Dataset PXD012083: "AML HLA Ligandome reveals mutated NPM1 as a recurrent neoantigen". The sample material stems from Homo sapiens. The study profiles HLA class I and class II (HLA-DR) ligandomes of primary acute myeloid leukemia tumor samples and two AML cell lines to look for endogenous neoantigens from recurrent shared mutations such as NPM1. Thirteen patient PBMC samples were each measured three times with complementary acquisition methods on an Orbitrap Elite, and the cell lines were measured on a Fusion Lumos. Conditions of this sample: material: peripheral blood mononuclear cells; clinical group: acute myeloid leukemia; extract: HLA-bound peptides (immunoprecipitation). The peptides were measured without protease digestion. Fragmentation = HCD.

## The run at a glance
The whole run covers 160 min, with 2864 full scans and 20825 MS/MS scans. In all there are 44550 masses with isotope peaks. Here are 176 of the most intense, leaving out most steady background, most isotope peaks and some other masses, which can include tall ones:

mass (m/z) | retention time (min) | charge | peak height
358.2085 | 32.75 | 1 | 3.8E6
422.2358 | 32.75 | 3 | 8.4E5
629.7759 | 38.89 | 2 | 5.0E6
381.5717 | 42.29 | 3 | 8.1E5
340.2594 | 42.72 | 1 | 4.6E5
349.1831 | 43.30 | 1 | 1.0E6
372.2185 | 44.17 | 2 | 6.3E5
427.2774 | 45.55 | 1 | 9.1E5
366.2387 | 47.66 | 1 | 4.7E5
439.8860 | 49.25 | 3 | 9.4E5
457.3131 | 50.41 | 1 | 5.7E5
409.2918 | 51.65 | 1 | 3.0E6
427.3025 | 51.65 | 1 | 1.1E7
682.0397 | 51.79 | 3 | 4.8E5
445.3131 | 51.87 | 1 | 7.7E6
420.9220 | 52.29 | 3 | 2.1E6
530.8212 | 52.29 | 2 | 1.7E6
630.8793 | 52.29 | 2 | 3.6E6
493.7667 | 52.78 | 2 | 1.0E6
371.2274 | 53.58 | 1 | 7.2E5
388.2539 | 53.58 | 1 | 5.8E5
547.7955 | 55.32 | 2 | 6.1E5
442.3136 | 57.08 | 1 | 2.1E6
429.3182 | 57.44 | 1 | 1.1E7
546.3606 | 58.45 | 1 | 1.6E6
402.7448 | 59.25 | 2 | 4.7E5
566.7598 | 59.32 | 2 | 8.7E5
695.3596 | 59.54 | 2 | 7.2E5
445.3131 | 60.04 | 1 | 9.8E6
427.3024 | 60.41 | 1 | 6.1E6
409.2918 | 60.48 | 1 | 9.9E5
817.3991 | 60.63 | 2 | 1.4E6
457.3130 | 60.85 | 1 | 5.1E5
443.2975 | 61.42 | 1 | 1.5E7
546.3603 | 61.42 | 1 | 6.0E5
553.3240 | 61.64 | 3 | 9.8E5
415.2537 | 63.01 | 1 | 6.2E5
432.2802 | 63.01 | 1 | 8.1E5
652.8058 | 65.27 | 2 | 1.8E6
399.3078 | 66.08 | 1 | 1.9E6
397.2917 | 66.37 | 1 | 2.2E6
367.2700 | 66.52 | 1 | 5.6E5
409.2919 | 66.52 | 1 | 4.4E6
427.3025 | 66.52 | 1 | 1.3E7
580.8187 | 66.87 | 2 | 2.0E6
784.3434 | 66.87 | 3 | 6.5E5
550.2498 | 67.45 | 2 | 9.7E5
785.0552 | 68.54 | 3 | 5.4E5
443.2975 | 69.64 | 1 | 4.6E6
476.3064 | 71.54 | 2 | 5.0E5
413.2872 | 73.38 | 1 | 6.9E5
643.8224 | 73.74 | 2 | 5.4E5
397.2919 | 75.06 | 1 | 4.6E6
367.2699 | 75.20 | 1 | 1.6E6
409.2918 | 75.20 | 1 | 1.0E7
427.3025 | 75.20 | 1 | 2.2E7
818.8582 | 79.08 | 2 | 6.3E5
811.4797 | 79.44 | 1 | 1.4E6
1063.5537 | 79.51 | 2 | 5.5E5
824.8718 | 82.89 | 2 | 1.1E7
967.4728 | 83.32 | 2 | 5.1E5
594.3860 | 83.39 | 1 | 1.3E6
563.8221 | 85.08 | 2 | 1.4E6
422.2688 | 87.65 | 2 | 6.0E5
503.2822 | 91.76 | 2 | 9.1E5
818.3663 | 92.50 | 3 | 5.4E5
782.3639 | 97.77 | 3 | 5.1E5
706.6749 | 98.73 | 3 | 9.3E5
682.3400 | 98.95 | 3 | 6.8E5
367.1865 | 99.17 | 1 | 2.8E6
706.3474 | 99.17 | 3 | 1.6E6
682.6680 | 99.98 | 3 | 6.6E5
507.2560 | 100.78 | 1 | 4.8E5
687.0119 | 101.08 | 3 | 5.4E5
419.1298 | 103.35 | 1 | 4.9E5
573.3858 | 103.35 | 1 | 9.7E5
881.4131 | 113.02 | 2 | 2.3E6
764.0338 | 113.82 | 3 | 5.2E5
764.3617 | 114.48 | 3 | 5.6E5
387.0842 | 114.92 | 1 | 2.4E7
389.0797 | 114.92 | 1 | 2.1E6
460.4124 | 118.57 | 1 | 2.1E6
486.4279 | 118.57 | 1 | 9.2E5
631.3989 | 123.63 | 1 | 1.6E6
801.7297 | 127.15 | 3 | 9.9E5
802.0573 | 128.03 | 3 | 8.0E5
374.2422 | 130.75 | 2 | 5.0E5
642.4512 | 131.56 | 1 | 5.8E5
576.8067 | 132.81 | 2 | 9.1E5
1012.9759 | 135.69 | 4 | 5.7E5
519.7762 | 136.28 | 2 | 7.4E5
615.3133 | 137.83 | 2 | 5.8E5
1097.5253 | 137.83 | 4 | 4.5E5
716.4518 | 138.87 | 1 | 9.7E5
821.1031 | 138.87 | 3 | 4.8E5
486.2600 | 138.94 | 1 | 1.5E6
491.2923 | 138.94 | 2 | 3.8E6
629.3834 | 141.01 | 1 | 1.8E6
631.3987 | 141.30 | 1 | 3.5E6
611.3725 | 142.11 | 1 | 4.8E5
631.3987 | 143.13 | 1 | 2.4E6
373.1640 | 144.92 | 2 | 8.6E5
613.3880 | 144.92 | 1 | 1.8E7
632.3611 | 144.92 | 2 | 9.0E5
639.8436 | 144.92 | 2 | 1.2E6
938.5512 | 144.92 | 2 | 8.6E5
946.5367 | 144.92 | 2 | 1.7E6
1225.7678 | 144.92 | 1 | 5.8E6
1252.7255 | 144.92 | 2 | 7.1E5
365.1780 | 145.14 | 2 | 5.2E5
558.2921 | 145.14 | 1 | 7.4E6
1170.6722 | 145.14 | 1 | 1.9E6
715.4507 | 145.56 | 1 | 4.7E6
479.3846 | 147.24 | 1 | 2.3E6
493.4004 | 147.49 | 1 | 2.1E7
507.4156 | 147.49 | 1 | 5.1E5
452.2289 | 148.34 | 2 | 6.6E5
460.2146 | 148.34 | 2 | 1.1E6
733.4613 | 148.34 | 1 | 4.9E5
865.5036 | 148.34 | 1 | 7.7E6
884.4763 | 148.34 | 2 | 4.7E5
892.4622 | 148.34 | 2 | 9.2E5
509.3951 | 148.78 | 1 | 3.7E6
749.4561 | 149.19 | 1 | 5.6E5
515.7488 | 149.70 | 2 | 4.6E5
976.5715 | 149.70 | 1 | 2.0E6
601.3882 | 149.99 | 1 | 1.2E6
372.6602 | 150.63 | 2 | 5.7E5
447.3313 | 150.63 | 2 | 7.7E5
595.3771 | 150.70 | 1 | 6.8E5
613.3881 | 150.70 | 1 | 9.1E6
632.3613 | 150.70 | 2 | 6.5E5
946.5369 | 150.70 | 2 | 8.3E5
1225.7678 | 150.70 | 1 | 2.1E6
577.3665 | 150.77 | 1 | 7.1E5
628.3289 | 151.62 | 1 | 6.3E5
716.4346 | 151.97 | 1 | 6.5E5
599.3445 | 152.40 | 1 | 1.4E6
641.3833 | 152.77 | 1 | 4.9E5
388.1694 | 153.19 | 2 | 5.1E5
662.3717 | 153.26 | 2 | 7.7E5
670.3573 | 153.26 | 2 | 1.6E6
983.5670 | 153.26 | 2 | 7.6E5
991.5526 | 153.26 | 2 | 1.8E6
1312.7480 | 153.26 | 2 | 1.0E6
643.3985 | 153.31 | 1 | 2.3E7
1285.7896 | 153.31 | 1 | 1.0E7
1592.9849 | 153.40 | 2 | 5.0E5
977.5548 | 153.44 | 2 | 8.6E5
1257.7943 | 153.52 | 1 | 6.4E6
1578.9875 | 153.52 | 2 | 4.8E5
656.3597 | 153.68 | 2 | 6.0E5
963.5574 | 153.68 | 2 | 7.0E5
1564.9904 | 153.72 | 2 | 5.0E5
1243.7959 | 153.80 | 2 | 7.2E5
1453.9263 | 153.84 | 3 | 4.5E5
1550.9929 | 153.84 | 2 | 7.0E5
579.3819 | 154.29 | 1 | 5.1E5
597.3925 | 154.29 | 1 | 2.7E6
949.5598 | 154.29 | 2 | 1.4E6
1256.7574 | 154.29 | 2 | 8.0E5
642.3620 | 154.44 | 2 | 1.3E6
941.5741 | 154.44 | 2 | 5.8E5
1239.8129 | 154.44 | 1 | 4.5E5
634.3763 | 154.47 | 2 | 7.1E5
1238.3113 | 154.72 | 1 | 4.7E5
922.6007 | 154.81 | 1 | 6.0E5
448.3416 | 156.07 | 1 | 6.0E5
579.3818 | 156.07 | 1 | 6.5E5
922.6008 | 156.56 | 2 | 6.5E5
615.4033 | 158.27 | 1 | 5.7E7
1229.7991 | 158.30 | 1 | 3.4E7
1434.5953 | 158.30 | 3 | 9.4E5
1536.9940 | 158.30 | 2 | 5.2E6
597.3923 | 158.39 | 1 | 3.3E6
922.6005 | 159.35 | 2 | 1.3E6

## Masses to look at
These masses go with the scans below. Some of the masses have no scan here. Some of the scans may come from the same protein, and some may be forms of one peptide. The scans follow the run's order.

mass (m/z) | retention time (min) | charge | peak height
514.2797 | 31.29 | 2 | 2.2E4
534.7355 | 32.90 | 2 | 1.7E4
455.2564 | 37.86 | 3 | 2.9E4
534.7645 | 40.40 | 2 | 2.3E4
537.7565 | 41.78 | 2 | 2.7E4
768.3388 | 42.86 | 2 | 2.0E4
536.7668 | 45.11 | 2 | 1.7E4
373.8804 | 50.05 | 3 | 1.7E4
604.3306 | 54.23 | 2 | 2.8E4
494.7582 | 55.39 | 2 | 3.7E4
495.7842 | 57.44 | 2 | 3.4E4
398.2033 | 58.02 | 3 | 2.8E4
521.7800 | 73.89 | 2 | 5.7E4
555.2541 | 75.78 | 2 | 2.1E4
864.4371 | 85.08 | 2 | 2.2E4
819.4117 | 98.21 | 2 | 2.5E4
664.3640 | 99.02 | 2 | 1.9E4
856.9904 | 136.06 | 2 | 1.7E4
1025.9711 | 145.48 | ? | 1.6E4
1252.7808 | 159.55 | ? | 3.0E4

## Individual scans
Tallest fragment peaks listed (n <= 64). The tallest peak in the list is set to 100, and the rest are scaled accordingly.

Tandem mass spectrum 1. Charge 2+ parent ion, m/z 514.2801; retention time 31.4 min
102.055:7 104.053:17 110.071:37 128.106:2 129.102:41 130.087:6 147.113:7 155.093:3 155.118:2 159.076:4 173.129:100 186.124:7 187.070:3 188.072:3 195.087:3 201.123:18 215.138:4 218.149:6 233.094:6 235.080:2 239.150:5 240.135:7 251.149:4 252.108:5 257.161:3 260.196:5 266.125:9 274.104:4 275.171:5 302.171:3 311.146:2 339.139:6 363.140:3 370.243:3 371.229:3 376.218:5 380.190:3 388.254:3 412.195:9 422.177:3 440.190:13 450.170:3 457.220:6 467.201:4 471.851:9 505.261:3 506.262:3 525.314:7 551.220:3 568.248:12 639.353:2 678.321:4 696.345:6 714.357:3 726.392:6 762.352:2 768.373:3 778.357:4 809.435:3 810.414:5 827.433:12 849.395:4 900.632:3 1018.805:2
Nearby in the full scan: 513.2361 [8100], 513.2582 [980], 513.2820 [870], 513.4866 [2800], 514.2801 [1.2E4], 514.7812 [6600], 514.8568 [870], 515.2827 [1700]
Explained peaks: [(260.196, "y2 +KI"), (388.254, "y3 +Q"), (525.314, "y4 +H"), (639.353, "y5 +N"), (726.392, "y6 +S"), (827.433, "y7 +T"), (201.123, "b2 +SL"), (302.171, "b3 +T"), (768.373, "b7"), (370.243, "y3-18"), (371.229, "y3-17"), (809.435, "y7-18"), (810.414, "y7-17"), (173.129, "a2"), (215.138, "LT internal"), (252.108, "NH internal"), (257.161, "QK internal"), (266.125, "HQ internal"), (339.139, "SNH internal"), (440.190, "TSNH internal"), (467.201, "SNHQ internal"), (110.071, "Imm-H")]
Matches:
* SLTSNHQKI (confidence 99%)
Source protein: Caveolae-associated protein 2 (CAVIN2, O95810)

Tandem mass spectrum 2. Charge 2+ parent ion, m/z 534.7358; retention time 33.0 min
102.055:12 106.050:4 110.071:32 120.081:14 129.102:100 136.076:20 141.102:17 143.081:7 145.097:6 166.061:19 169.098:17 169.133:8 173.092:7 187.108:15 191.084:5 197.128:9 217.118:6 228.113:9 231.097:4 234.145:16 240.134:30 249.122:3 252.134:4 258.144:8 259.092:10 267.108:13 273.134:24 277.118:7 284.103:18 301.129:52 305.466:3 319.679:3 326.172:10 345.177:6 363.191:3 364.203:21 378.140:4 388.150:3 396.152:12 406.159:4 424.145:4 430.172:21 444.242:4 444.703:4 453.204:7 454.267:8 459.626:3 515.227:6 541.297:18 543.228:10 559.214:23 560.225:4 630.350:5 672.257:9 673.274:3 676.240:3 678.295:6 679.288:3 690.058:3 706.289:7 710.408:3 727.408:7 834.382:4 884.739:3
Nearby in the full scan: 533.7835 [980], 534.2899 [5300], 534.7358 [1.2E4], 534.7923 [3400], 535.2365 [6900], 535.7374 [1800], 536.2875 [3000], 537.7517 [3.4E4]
Explained peaks: [(106.050, "y1 +S"), (234.145, "y2 +K"), (363.191, "y3 +E"), (453.204, "y7(2+)"), (301.129, "b2 +YH"), (430.172, "b3 +E"), (559.214, "b4 +E"), (706.289, "b5 +F"), (217.118, "y2-17"), (345.177, "y3-18"), (273.134, "a2"), (378.140, "HEE-18 internal"), (388.150, "EEF-18 internal"), (396.152, "HEE internal"), (406.159, "EEF internal"), (102.055, "Imm-E"), (110.071, "Imm-H"), (120.081, "Imm-F"), (136.076, "Imm-Y")]
Matches:
* YHEEFEKS (confidence 99%)
Source protein: LIM and SH3 domain protein 1 (LASP1, Q14847)

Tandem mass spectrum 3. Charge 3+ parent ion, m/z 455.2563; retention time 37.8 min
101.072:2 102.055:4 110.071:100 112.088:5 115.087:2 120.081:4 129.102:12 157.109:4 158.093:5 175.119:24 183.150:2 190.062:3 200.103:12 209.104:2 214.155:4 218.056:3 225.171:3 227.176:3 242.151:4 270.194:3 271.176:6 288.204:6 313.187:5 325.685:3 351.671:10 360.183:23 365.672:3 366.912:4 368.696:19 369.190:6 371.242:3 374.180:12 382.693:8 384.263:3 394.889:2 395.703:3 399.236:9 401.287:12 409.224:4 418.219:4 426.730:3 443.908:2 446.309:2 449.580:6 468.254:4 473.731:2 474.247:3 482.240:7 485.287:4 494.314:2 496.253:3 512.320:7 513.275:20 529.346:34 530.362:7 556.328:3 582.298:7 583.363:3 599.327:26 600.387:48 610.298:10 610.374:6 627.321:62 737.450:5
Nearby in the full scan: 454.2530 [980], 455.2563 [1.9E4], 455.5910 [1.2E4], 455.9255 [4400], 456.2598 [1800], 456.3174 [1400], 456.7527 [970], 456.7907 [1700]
Explained peaks: [(175.119, "y1 +R"), (288.204, "y2 +L"), (401.287, "y3 +L"), (529.346, "y4 +Q"), (600.387, "y5 +A"), (737.450, "y6 +H"), (270.194, "b2 +RL"), (399.236, "b3 +E"), (513.275, "b4 +N"), (627.321, "b5 +N"), (382.693, "b6(2+) +H"), (418.219, "b7(2+) +A"), (482.240, "b8(2+) +Q"), (157.109, "y1-18"), (158.093, "y1-17"), (271.176, "y2-17"), (384.263, "y3-17"), (512.320, "y4-17"), (583.363, "y5-17"), (496.253, "b4-17"), (610.298, "b5-17"), (374.180, "b6-17(2+)"), (473.731, "b8-17(2+)"), (371.242, "a3"), (485.287, "a4"), (599.327, "a5"), (449.580, "p-17(3+)"), (200.103, "AQ internal"), (209.104, "HA internal"), (214.155, "QL-28 internal"), (227.176, "LL internal"), (242.151, "QL internal"), (313.187, "AQL internal"), (101.072, "Imm-Q"), (102.055, "Imm-E"), (110.071, "Imm-H"), (112.088, "Imm-R-17")]
Matches:
* RLENNHAQLLR (confidence 99%)
Source protein: Caveolae-associated protein 2 (CAVIN2, O95810)

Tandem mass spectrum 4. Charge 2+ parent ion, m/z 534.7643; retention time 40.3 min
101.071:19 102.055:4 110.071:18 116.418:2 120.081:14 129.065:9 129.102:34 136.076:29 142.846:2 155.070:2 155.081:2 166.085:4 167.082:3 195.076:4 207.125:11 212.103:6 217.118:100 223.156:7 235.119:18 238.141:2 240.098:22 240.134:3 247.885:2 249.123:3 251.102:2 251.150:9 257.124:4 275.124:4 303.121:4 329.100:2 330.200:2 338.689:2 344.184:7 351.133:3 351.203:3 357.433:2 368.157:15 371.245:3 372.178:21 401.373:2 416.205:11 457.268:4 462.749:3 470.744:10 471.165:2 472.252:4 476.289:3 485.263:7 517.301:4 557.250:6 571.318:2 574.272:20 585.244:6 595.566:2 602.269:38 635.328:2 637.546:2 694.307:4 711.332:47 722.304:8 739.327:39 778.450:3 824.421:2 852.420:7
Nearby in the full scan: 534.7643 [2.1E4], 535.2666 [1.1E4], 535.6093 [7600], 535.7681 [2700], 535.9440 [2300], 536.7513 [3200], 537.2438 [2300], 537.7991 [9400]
Explained peaks: [(217.118, "y2 +PT"), (330.200, "y3 +I"), (240.098, "b2 +(-17.03)-QQ"), (368.157, "b3 +Q"), (602.269, "b5 +PH"), (739.327, "b6 +H"), (102.055, "y1-18"), (351.133, "b3-17"), (585.244, "b5-17"), (722.304, "b6-17"), (212.103, "a2"), (574.272, "a5"), (711.332, "a6"), (207.125, "PH-28 internal"), (223.156, "HI-28 internal"), (235.119, "PH internal"), (251.150, "HI internal"), (257.124, "QQ internal"), (275.124, "HH internal"), (372.178, "PHH internal"), (485.263, "PHHI internal"), (101.071, "Imm-Q"), (110.071, "Imm-H")]
Matches:
* (-17.03)-QQQPHHIPT (confidence 95%)
Source protein: LIM and SH3 domain protein 1 (LASP1, Q14847)

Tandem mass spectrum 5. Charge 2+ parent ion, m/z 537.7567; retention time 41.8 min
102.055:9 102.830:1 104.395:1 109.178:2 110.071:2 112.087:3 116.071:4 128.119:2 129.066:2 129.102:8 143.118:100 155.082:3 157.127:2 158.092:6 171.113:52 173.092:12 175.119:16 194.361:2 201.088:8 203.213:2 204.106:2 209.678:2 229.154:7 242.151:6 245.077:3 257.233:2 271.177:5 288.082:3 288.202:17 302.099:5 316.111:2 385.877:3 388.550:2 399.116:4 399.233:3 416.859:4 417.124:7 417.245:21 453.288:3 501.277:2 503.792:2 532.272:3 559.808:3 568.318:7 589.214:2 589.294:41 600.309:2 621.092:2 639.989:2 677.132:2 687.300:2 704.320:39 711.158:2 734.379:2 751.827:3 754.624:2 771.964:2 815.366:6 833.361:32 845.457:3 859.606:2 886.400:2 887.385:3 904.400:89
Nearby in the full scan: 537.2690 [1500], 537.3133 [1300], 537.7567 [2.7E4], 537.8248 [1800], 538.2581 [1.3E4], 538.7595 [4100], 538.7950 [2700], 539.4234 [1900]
Explained peaks: [(175.119, "y1 +R"), (288.202, "y2 +L"), (417.245, "y3 +E"), (532.272, "y4 +D"), (589.294, "y5 +G"), (704.320, "y6 +D"), (833.361, "y7 +E"), (904.400, "y8 +A"), (171.113, "b2 +AV"), (242.151, "b3 +A"), (158.092, "y1-17"), (271.177, "y2-17"), (399.233, "y3-18"), (687.300, "y6-17"), (143.118, "a2"), (173.092, "AE-28 internal"), (201.088, "AE internal"), (245.077, "ED internal"), (288.082, "DGD internal"), (302.099, "EDG internal"), (316.111, "AED internal"), (417.124, "EDGD internal"), (102.055, "Imm-E"), (112.087, "Imm-R-17")]
Matches:
* AVAEDGDELR (confidence 99%)
Source protein: DNA repair nuclease/redox regulator APEX1 (APEX1, P27695)

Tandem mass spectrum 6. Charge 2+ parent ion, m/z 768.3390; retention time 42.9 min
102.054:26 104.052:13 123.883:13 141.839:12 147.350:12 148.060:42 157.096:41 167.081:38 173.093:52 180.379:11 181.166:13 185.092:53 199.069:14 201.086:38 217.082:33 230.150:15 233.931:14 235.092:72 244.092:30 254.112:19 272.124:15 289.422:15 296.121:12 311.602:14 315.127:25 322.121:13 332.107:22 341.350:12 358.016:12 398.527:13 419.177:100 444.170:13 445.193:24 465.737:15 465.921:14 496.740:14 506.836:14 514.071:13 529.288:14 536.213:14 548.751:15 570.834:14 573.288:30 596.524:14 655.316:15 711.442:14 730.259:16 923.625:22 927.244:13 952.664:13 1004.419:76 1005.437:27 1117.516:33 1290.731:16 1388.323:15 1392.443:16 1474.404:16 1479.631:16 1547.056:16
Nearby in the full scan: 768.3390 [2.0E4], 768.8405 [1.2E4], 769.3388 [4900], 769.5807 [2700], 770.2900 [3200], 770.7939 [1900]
Explained peaks: [(148.060, "y1 +E"), (235.092, "y2 +S"), (322.121, "y3 +S"), (419.177, "y4 +P"), (201.086, "b2 +AE"), (315.127, "b3 +N"), (444.170, "b4 +E"), (445.193, "b8(2+)"), (1004.419, "b9 +D"), (1117.516, "b10 +L"), (217.082, "y2-18"), (655.316, "b6-18"), (173.093, "a2"), (254.112, "PSS-18 internal"), (272.124, "PSS internal"), (332.107, "SED internal"), (102.054, "Imm-E")]
Matches:
* AENETKSEDLPSSE (confidence 99%)
Source protein: Caveolae-associated protein 2 (CAVIN2, O95810)

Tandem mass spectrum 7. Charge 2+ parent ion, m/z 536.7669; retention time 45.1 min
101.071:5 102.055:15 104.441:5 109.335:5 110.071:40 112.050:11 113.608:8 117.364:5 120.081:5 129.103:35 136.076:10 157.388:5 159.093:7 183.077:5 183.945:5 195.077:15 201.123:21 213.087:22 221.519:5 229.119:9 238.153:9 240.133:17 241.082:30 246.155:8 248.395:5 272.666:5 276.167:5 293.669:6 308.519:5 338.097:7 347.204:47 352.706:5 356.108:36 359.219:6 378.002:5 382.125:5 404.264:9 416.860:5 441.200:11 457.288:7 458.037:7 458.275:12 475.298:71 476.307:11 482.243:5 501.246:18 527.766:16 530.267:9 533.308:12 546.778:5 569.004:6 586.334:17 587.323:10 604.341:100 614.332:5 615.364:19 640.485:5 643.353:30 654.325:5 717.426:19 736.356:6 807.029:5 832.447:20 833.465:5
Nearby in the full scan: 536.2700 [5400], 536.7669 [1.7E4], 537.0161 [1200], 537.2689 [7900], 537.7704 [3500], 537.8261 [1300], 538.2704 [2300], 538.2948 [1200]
Explained peaks: [(246.155, "y2 +RA"), (347.204, "y3 +T"), (475.298, "y4 +K"), (238.153, "y4(2+)"), (604.341, "y5 +E"), (717.426, "y6 +L"), (359.219, "y6(2+)"), (832.447, "y7 +D"), (241.082, "b2 +(-17.03)-QE"), (356.108, "b3 +D"), (457.288, "y4-18"), (458.275, "y4-17"), (586.334, "y5-18"), (293.669, "y5-18(2+)"), (338.097, "b3-18"), (213.087, "a2"), (527.766, "p-18(2+)"), (201.123, "DL-28 internal"), (229.119, "DL internal"), (101.071, "Imm-Q"), (102.055, "Imm-E")]
Matches:
* (-17.03)-QEDLEKTRA (confidence 99%)
Source protein: Moesin (MSN, P26038)

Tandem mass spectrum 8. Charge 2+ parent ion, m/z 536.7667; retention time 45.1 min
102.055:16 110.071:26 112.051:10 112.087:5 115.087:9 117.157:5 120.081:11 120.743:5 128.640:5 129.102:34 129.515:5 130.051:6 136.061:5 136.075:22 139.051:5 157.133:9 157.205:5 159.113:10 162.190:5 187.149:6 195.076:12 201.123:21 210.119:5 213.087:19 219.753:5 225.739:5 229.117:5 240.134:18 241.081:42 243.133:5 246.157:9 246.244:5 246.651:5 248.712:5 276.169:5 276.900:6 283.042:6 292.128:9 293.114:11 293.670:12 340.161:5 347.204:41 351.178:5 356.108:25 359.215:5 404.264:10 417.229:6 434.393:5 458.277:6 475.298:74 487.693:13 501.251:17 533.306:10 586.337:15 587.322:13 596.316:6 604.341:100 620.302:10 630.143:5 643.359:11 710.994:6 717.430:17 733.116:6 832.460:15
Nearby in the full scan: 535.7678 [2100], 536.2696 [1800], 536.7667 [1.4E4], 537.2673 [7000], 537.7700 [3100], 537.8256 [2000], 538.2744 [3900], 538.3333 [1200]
Same precursor as scan 7 and at about the same time. The peaks in common include that scan's b3, y2, y3, y4, y5, y6, y6(2+) and y7.
Explained peaks: [(246.157, "y2 +RA"), (347.204, "y3 +T"), (475.298, "y4 +K"), (604.341, "y5 +E"), (717.430, "y6 +L"), (359.215, "y6(2+)"), (832.460, "y7 +D"), (241.081, "b2 +(-17.03)-QE"), (356.108, "b3 +D"), (458.277, "y4-17"), (586.337, "y5-18"), (587.322, "y5-17"), (293.670, "y5-18(2+)"), (213.087, "a2"), (201.123, "DL-28 internal"), (229.117, "DL internal"), (243.133, "LE internal"), (102.055, "Imm-E"), (112.087, "Imm-R-17")]
Matches:
* (-17.03)-QEDLEKTRA (confidence 99%)
Source protein: Moesin (MSN, P26038)

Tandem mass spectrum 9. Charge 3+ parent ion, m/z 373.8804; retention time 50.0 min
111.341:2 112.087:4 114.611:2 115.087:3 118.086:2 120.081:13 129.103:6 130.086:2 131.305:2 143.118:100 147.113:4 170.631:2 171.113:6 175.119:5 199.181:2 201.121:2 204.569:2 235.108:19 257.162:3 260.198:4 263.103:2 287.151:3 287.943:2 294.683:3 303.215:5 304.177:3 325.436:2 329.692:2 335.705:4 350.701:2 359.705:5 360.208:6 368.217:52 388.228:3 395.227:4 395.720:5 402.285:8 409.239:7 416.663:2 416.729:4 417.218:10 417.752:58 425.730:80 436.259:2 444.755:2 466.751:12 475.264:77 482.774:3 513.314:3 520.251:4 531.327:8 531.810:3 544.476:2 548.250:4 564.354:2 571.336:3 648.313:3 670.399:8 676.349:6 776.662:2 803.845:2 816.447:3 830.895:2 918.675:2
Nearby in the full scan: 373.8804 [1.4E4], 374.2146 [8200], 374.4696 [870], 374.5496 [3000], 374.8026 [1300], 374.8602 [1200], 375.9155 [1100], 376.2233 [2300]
Explained peaks: [(118.086, "y1 +V"), (402.285, "y3 +KR"), (531.327, "y4 +E"), (417.752, "y6(2+) +FR"), (475.264, "y7(2+) +D"), (531.810, "y8(2+) +I"), (171.113, "b2 +GI"), (257.162, "y2-17"), (513.314, "y4-18"), (670.399, "y5-17"), (335.705, "y5-17(2+)"), (409.239, "y6-17(2+)"), (466.751, "y7-17(2+)"), (143.118, "a2"), (235.108, "DF-28 internal"), (263.103, "DF internal"), (304.177, "FR internal"), (548.250, "DFRE internal"), (112.087, "Imm-R-17"), (120.081, "Imm-F")]
Matches:
* GIDFREKRV (confidence 98%)
Source protein: Ras-related protein Rab-27A (RAB27A, P51159) (or a close relative)

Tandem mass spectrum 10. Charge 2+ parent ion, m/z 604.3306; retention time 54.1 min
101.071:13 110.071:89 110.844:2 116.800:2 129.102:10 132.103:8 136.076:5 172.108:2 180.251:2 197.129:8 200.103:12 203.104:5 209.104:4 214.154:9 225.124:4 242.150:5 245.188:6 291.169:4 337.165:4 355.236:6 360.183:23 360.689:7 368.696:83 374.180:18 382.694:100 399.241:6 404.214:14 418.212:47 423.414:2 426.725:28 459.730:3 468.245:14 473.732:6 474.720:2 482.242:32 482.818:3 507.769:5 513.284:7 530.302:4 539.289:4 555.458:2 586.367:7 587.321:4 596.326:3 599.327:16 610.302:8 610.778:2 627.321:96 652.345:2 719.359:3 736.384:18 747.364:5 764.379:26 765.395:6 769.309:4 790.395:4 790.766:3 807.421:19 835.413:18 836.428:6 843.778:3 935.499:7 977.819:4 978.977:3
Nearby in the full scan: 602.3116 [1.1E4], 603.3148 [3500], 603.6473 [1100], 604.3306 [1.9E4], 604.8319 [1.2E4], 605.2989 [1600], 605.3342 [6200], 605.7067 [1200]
Relative to scan 3, this peptide measures about 156.10 Da lighter. Shared peaks include that scan's b3, b4, b5, b6(2+), b7(2+) and b8(2+). Moved by the same mass: that scan's y2 to 132.103 (y1 here), y3 to 245.188 (y2 here).
Explained peaks: [(132.103, "y1 +L"), (245.188, "y2 +L"), (291.169, "y5(2+) +HAQ"), (399.241, "b3 +RLE"), (513.284, "b4 +N"), (627.321, "b5 +N"), (764.379, "b6 +H"), (382.694, "b6(2+)"), (835.413, "b7 +A"), (418.212, "b7(2+)"), (482.242, "b8(2+) +Q"), (355.236, "y3-18"), (610.302, "b5-17"), (747.364, "b6-17"), (374.180, "b6-17(2+)"), (473.732, "b8-17(2+)"), (599.327, "a5"), (736.384, "a6"), (807.421, "a7"), (172.108, "AQ-28 internal"), (200.103, "AQ internal"), (209.104, "HA internal"), (214.154, "QL-28 internal"), (242.150, "QL internal"), (337.165, "HAQ internal"), (101.071, "Imm-Q"), (110.071, "Imm-H")]
Matches:
* RLENNHAQLL (confidence 99%)
Source protein: Caveolae-associated protein 2 (CAVIN2, O95810)

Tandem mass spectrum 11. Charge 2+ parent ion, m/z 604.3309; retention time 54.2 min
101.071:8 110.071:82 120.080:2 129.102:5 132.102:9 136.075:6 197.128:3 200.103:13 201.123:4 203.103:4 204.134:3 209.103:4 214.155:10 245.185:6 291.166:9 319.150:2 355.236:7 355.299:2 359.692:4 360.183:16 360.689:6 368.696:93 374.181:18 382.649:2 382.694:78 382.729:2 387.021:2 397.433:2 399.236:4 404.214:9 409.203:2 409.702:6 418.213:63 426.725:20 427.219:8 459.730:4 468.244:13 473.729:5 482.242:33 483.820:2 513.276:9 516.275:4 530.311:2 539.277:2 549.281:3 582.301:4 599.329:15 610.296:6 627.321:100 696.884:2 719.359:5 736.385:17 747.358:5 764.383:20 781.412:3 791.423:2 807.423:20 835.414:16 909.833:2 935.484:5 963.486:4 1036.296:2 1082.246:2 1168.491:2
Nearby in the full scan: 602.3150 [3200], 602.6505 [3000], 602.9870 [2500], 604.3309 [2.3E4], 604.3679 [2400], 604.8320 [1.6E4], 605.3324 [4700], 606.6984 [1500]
The same precursor as scan 10 and at about the same time. Shared peaks include scan 10's b5, b6, b6(2+), b7, b7(2+), b8(2+), y1 and y2.
Explained peaks: [(132.102, "y1 +L"), (245.185, "y2 +L"), (399.236, "b3 +RLE"), (513.276, "b4 +N"), (627.321, "b5 +N"), (764.383, "b6 +H"), (382.694, "b6(2+)"), (835.414, "b7 +A"), (418.213, "b7(2+)"), (482.242, "b8(2+) +Q"), (355.236, "y3-18"), (610.296, "b5-17"), (747.358, "b6-17"), (374.181, "b6-17(2+)"), (409.203, "b7-18(2+)"), (409.702, "b7-17(2+)"), (473.729, "b8-17(2+)"), (599.329, "a5"), (736.385, "a6"), (807.423, "a7"), (200.103, "AQ internal"), (209.103, "HA internal"), (101.071, "Imm-Q"), (110.071, "Imm-H")]
Matches:
* RLENNHAQLL (confidence 99%)
Source protein: Caveolae-associated protein 2 (CAVIN2, O95810)

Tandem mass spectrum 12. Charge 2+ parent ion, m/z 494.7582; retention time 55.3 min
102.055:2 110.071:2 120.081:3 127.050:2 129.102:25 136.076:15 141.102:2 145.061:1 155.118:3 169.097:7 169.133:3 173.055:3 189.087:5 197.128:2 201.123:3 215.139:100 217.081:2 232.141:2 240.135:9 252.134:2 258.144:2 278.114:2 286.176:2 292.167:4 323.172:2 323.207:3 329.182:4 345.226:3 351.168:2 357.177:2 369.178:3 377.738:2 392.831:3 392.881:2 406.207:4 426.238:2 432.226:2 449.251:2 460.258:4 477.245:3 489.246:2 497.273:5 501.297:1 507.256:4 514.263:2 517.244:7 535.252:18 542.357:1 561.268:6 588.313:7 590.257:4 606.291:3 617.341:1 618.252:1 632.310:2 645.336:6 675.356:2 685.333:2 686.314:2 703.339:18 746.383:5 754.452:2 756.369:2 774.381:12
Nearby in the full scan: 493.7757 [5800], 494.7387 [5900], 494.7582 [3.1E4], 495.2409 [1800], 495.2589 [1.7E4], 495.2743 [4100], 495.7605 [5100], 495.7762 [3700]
Explained peaks: [(215.139, "y2 +PV"), (286.176, "y3 +A"), (278.114, "b3 +GGY"), (406.207, "b4 +K"), (535.252, "b5 +E"), (632.310, "b6 +P"), (703.339, "b7 +A"), (774.381, "b8 +A"), (197.128, "y2-18"), (517.244, "b5-18"), (685.333, "b7-18"), (686.314, "b7-17"), (756.369, "b8-18"), (507.256, "a5"), (746.383, "a8"), (141.102, "PA-28 internal"), (169.097, "PA internal"), (240.135, "PAA internal"), (258.144, "KE internal"), (292.167, "YK internal"), (369.178, "EPAA internal"), (426.238, "KEPA internal"), (102.055, "Imm-E"), (136.076, "Imm-Y")]
Matches:
* GGYKEPAAPV (confidence 99%)
Source protein: LIM and SH3 domain protein 1 (LASP1, Q14847)

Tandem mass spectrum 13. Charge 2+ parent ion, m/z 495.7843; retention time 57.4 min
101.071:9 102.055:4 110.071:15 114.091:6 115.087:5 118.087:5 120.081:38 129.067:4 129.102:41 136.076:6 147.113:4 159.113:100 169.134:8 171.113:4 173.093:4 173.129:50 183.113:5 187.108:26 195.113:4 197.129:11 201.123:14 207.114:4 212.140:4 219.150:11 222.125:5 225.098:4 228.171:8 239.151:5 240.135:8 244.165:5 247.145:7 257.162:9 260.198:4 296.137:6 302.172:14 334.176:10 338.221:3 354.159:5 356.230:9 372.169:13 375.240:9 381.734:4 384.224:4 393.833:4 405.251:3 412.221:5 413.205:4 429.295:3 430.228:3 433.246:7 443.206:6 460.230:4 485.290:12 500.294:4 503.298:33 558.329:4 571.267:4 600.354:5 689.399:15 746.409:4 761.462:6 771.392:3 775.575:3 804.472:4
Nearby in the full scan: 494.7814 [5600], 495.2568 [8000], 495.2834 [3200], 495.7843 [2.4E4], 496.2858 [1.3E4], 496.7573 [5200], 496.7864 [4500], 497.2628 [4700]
Explained peaks: [(302.172, "y3 +PVS"), (430.228, "y4 +Q"), (558.329, "y5 +K"), (187.108, "b2 +SV"), (334.176, "b3 +F"), (433.246, "b4 +V"), (689.399, "b6 +KQ"), (412.221, "y4-18"), (413.205, "y4-17"), (159.113, "a2"), (405.251, "a4"), (356.230, "VKQ internal"), (375.240, "FVK internal"), (503.298, "FVKQ internal"), (101.071, "Imm-Q"), (120.081, "Imm-F")]
Matches:
* SVFVKQPVS (confidence 90%)
Source protein: Caveolae-associated protein 2 (CAVIN2, O95810)

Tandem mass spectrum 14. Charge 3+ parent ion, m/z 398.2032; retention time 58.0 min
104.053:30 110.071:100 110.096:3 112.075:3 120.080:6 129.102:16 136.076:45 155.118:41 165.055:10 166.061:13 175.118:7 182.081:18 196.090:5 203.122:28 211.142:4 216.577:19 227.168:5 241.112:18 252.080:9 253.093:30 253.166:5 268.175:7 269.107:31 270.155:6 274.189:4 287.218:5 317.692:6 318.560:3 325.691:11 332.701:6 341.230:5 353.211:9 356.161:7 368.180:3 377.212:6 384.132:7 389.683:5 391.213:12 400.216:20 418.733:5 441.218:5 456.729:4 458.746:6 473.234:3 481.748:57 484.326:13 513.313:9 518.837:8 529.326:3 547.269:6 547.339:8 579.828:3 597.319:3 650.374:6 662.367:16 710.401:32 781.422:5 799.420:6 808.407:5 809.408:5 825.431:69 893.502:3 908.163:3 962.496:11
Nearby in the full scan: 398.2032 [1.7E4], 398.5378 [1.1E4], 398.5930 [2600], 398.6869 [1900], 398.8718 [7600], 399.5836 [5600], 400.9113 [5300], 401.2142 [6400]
Explained peaks: [(182.081, "y1 +Y"), (441.218, "y3 +KM"), (597.319, "y4 +R"), (710.401, "y5 +L"), (825.431, "y6 +D"), (962.496, "y7 +H"), (481.748, "y7(2+)"), (547.269, "y8(2+) +M"), (368.180, "b3 +VMH"), (808.407, "y6-17"), (473.234, "y7-17(2+)"), (203.122, "a2"), (241.112, "MH-28 internal"), (253.093, "HD internal"), (269.107, "MH internal"), (384.132, "MHD internal"), (513.313, "DLRK internal"), (529.326, "LRKM internal"), (104.053, "Imm-M"), (110.071, "Imm-H"), (136.076, "Imm-Y"), (809.408, "y6-17+i")]
Matches:
* VMHDLRKMY (confidence 99%)
Source protein: 116 kDa U5 small nuclear ribonucleoprotein component (EFTUD2, Q15029)

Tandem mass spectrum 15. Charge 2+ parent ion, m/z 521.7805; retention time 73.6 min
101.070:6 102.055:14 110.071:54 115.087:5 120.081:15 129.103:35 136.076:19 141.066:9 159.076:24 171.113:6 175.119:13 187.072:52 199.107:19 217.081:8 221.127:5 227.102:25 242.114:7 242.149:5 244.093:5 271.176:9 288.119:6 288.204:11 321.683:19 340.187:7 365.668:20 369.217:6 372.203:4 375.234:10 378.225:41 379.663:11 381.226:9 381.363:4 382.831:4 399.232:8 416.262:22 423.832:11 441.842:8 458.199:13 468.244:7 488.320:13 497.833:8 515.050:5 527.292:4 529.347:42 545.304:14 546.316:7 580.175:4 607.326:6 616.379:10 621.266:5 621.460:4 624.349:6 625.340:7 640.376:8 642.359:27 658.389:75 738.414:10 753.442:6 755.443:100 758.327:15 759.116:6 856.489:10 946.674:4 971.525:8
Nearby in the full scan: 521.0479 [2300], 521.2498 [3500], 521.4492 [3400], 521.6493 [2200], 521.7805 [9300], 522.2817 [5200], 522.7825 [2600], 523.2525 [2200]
Explained peaks: [(288.204, "y2 +RI"), (416.262, "y3 +Q"), (529.347, "y4 +L"), (658.389, "y5 +E"), (755.443, "y6 +P"), (378.225, "y6(2+)"), (856.489, "y7 +T"), (971.525, "y8 +D"), (187.072, "b2 +AD"), (288.119, "b3 +T"), (271.176, "y2-17"), (399.232, "y3-17"), (640.376, "y5-18"), (738.414, "y6-17"), (369.217, "y6-18(2+)"), (159.076, "a2"), (171.113, "TP-28 internal"), (199.107, "TP internal"), (217.081, "DT internal"), (227.102, "PE internal"), (242.149, "LQ internal"), (340.187, "PEL internal"), (468.244, "PELQ internal"), (527.292, "ELQR internal"), (624.349, "PELQR internal"), (101.070, "Imm-Q"), (102.055, "Imm-E")]
Matches:
* ADTPELQRI (confidence 99%)
Source protein: LIM and SH3 domain protein 1 (LASP1, Q14847) (or a close relative)

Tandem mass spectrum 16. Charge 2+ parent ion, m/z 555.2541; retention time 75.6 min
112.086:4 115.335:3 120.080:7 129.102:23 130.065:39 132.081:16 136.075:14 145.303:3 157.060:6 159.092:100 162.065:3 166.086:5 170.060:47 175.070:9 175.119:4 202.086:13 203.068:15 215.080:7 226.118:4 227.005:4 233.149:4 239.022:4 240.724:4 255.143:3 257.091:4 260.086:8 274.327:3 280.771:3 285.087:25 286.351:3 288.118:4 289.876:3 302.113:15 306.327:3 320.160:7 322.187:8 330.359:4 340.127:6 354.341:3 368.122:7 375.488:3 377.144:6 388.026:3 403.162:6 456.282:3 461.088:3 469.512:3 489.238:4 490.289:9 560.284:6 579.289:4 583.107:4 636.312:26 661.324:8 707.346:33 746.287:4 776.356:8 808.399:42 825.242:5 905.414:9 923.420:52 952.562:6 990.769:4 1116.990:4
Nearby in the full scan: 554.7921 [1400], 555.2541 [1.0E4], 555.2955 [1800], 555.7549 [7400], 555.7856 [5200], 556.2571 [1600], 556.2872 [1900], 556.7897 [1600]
Explained peaks: [(166.086, "y1 +F"), (322.187, "y2 +R"), (579.289, "y4 +QE"), (636.312, "y5 +G"), (707.346, "y6 +A"), (808.399, "y7 +T"), (923.420, "y8 +D"), (302.113, "b2 +WD"), (403.162, "b3 +T"), (905.414, "y8-18"), (288.118, "DTA internal"), (112.086, "Imm-R-17"), (120.080, "Imm-F"), (159.092, "Imm-W")]
Matches:
* WDTAGQERF (confidence 99%)
Source protein: Ras-related protein Rab-27A (RAB27A, P51159) (or a close relative)

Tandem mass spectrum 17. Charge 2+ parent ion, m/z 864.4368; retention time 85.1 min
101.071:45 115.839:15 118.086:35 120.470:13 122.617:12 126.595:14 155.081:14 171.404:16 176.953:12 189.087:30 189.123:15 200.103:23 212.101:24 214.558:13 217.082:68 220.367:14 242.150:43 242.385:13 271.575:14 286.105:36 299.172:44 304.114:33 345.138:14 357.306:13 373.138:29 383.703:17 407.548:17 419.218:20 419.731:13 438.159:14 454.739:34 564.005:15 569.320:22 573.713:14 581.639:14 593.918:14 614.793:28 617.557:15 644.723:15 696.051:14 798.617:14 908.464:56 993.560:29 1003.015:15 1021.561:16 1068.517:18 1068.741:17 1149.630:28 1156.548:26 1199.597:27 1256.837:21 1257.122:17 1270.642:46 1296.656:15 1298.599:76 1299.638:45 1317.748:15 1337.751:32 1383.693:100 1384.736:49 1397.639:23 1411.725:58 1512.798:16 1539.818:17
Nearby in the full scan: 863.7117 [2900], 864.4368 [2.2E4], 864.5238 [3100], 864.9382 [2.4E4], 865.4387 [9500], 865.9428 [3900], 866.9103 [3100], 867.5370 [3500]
Explained peaks: [(118.086, "y1 +V"), (189.123, "y2 +A"), (217.082, "b2 +TD"), (304.114, "b3 +S"), (1298.599, "b13"), (299.172, "y3-18"), (286.105, "b3-18"), (373.138, "b4-18"), (189.087, "a2"), (101.071, "Imm-Q")]
Matches:
* TDSSPNQARAQAALQAV (confidence 90%)
Source protein: Polypyrimidine tract-binding protein 1 (PTBP1, P26599)

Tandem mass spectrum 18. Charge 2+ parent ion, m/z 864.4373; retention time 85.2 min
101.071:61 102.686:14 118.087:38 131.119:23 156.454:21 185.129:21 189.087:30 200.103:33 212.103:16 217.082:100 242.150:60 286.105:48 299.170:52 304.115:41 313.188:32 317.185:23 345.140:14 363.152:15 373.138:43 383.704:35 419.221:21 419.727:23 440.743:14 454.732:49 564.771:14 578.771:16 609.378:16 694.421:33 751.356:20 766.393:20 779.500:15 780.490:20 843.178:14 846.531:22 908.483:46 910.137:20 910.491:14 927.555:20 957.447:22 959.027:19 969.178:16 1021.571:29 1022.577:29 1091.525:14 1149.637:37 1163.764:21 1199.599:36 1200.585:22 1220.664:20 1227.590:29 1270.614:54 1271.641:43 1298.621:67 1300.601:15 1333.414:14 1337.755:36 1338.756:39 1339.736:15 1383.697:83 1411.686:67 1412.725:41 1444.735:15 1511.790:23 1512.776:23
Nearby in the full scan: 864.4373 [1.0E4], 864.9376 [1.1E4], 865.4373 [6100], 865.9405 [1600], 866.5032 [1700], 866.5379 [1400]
The same precursor as scan 17 and at about the same time. Shared peaks include scan 17's b2, b3, b13 and y1.
Explained peaks: [(118.087, "y1 +V"), (317.185, "y3 +QA"), (927.555, "y9"), (1337.755, "y13"), (1511.790, "y15 +SS"), (217.082, "b2 +TD"), (304.115, "b3 +S"), (957.447, "b9"), (578.771, "b11(2+) +AQ"), (1227.590, "b12 +A"), (1298.621, "b13 +A"), (1411.686, "b14 +L"), (299.170, "y3-18"), (286.105, "b3-18"), (373.138, "b4-18"), (189.087, "a2"), (1270.614, "a13"), (1383.697, "a14"), (313.188, "ALQ internal"), (101.071, "Imm-Q"), (1338.756, "y13+i")]
Matches:
* TDSSPNQARAQAALQAV (confidence 99%)
Source protein: Polypyrimidine tract-binding protein 1 (PTBP1, P26599)

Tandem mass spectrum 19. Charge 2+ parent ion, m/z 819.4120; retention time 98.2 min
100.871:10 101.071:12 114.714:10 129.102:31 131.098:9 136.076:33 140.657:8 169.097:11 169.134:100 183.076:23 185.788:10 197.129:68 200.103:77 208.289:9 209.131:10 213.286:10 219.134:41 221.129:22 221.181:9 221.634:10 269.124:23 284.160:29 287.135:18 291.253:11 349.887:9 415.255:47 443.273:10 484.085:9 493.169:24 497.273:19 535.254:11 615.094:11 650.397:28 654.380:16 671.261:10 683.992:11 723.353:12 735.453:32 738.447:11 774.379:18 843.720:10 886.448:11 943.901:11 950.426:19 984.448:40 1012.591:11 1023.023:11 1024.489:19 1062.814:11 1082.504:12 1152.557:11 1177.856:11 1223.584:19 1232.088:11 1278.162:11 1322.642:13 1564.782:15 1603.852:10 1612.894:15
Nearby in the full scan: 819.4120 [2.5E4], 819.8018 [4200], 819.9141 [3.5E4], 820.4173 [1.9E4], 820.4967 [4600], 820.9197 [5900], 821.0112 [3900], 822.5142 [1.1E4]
Explained peaks: [(219.134, "y2 +SI"), (415.255, "y4 +PV"), (654.380, "y7 +PAA"), (200.103, "b2 +AQ"), (287.135, "b3 +S"), (984.448, "b9"), (183.076, "b2-17"), (269.124, "b3-18"), (284.160, "PVS internal"), (101.071, "Imm-Q"), (136.076, "Imm-Y")]
Matches:
* AQSYGGYKEPAAPVSI (confidence 90%)
Source protein: LIM and SH3 domain protein 1 (LASP1, Q14847)

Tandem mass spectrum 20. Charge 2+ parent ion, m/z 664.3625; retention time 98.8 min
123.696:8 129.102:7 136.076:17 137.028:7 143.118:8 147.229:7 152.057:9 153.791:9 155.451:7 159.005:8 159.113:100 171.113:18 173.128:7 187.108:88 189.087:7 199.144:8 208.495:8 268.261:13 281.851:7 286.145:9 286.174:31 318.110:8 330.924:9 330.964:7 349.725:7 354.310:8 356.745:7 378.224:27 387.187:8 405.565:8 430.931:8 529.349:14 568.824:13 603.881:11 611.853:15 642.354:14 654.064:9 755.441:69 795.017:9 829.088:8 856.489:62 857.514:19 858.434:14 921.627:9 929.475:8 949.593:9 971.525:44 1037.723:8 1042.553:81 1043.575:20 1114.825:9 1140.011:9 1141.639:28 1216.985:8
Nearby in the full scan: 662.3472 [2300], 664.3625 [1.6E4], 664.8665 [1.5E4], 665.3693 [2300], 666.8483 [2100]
Against scan 15, this peptide measures about 285.16 Da heavier. The peaks in common include scan 15's y4, y6, y6(2+) and y7.
Explained peaks: [(529.349, "y4"), (755.441, "y6 +PE"), (378.224, "y6(2+)"), (856.489, "y7 +T"), (1042.553, "y9 +AD"), (187.108, "b2 +SV"), (286.174, "b3 +V"), (159.113, "a2"), (143.118, "VA-28 internal"), (171.113, "VA internal"), (199.144, "VV internal"), (387.187, "VADT internal")]
Matches:
* SVVADTPELQRI (confidence 99%)
Source protein: LIM and SH3 domain protein 1 (LASP1, Q14847)

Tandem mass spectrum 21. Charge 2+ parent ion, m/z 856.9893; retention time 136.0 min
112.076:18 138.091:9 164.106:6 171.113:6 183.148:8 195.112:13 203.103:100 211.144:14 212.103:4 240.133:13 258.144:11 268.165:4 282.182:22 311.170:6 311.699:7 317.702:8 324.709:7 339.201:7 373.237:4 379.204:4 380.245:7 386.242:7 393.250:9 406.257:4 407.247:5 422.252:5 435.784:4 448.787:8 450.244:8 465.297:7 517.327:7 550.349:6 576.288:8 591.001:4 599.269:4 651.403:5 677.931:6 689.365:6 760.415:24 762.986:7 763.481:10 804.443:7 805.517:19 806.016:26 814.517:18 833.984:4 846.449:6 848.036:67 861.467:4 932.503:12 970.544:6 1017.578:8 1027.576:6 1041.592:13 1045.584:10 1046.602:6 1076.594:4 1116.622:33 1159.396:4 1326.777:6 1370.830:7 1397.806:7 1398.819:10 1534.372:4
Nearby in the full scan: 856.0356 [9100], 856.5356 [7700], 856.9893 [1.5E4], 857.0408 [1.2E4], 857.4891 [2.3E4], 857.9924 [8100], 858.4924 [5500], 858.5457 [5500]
Explained peaks: [(203.103, "y2 +PS"), (1046.602, "y11"), (171.113, "b2 +GL"), (258.144, "b3 +S"), (804.443, "b8"), (861.467, "b9 +G"), (932.503, "b10 +A"), (1045.584, "b11 +L"), (1116.622, "b12 +A"), (1326.777, "b14 +PL"), (1397.806, "b15 +A"), (763.481, "y8-18"), (240.133, "b3-18"), (339.201, "b4-18"), (1027.576, "b11-18"), (282.182, "LAP internal"), (576.288, "PNVHGA internal"), (1398.819, "b15+i")]
Matches:
* GLSVPNVHGALAPLAIPS (confidence 99%)
Source protein: Polypyrimidine tract-binding protein 1 (PTBP1, P26599)

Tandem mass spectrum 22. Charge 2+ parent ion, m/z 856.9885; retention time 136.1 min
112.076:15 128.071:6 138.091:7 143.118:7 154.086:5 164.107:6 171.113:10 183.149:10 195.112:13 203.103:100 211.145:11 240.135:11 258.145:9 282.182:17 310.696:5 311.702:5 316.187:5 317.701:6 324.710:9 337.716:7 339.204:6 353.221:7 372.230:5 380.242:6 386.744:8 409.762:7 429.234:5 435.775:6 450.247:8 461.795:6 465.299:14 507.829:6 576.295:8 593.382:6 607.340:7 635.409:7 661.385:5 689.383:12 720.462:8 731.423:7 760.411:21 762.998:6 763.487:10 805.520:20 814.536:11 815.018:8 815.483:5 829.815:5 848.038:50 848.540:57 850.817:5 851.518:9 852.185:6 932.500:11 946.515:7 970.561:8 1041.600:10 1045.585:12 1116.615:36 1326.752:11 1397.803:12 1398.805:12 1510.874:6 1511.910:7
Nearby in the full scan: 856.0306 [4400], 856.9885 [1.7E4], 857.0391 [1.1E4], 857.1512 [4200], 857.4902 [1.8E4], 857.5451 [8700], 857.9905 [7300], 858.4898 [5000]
Same precursor as scan 21 and at about the same time. The peaks in common include that scan's b2, b3, b10, b11, b12, b14, b15 and y2.
Explained peaks: [(203.103, "y2 +PS"), (316.187, "y3 +I"), (171.113, "b2 +GL"), (258.145, "b3 +S"), (932.500, "b10"), (1045.585, "b11 +L"), (1116.615, "b12 +A"), (607.340, "b13(2+) +P"), (1326.752, "b14 +L"), (1397.803, "b15 +A"), (1510.874, "b16 +I"), (240.135, "b3-18"), (339.204, "b4-18"), (143.118, "a2"), (282.182, "LAP internal"), (353.221, "ALAP internal"), (1398.805, "b15+i")]
Matches:
* GLSVPNVHGALAPLAIPS (confidence 99%)
Source protein: Polypyrimidine tract-binding protein 1 (PTBP1, P26599)

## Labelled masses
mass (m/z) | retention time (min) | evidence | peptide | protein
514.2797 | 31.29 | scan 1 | SLTSNHQKI | CAVIN2
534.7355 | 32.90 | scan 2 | YHEEFEKS | LASP1
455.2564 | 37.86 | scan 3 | RLENNHAQLLR | CAVIN2
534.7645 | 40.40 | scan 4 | (-17.03)-QQQPHHIPT | LASP1
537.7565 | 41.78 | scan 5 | AVAEDGDELR | APEX1
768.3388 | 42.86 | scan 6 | AENETKSEDLPSSE | CAVIN2
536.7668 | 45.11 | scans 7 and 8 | (-17.03)-QEDLEKTRA | MSN
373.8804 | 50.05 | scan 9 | GIDFREKRV | RAB27A (or a close relative)
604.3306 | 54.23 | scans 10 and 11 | RLENNHAQLL | CAVIN2
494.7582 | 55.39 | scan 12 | GGYKEPAAPV | LASP1
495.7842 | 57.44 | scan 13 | SVFVKQPVS | CAVIN2
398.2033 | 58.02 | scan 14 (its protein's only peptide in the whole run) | VMHDLRKMY | EFTUD2 (rests on one peptide)
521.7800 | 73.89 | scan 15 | ADTPELQRI | LASP1 (or a close relative)
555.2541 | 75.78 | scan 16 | WDTAGQERF | RAB27A (or a close relative)
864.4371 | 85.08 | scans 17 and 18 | TDSSPNQARAQAALQAV | PTBP1
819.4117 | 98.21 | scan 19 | AQSYGGYKEPAAPVSI | LASP1
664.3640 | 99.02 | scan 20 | SVVADTPELQRI | LASP1
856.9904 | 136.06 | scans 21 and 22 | GLSVPNVHGALAPLAIPS | PTBP1
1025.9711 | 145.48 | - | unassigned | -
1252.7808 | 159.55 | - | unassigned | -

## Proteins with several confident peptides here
- Scans 1, 3, 6, 10, 11 and 13: 5 peptides of Caveolae-associated protein 2 (CAVIN2, O95810). These scans cover residues 141-151, 169-177, 274-282 and 309-322 of its 425 residues.
- Scans 2, 4, 12, 15, 19 and 20: 6 peptides of LIM and SH3 domain protein 1 (LASP1, Q14847). These scans cover residues 99-110, 122-129, 158-166 and 180-195 of its 261 residues. 1 of the peptides could also come from a close relative.
- Scans 9 and 16: 2 peptides of Ras-related protein Rab-27A (RAB27A, P51159). These scans cover residues 43-51 and 73-81 of its 221 residues. Each could also come from a close relative.
- Scans 17, 18, 21 and 22: 2 peptides of Polypyrimidine tract-binding protein 1 (PTBP1, P26599). These scans cover residues 138-154 and 324-341 of its 557 residues.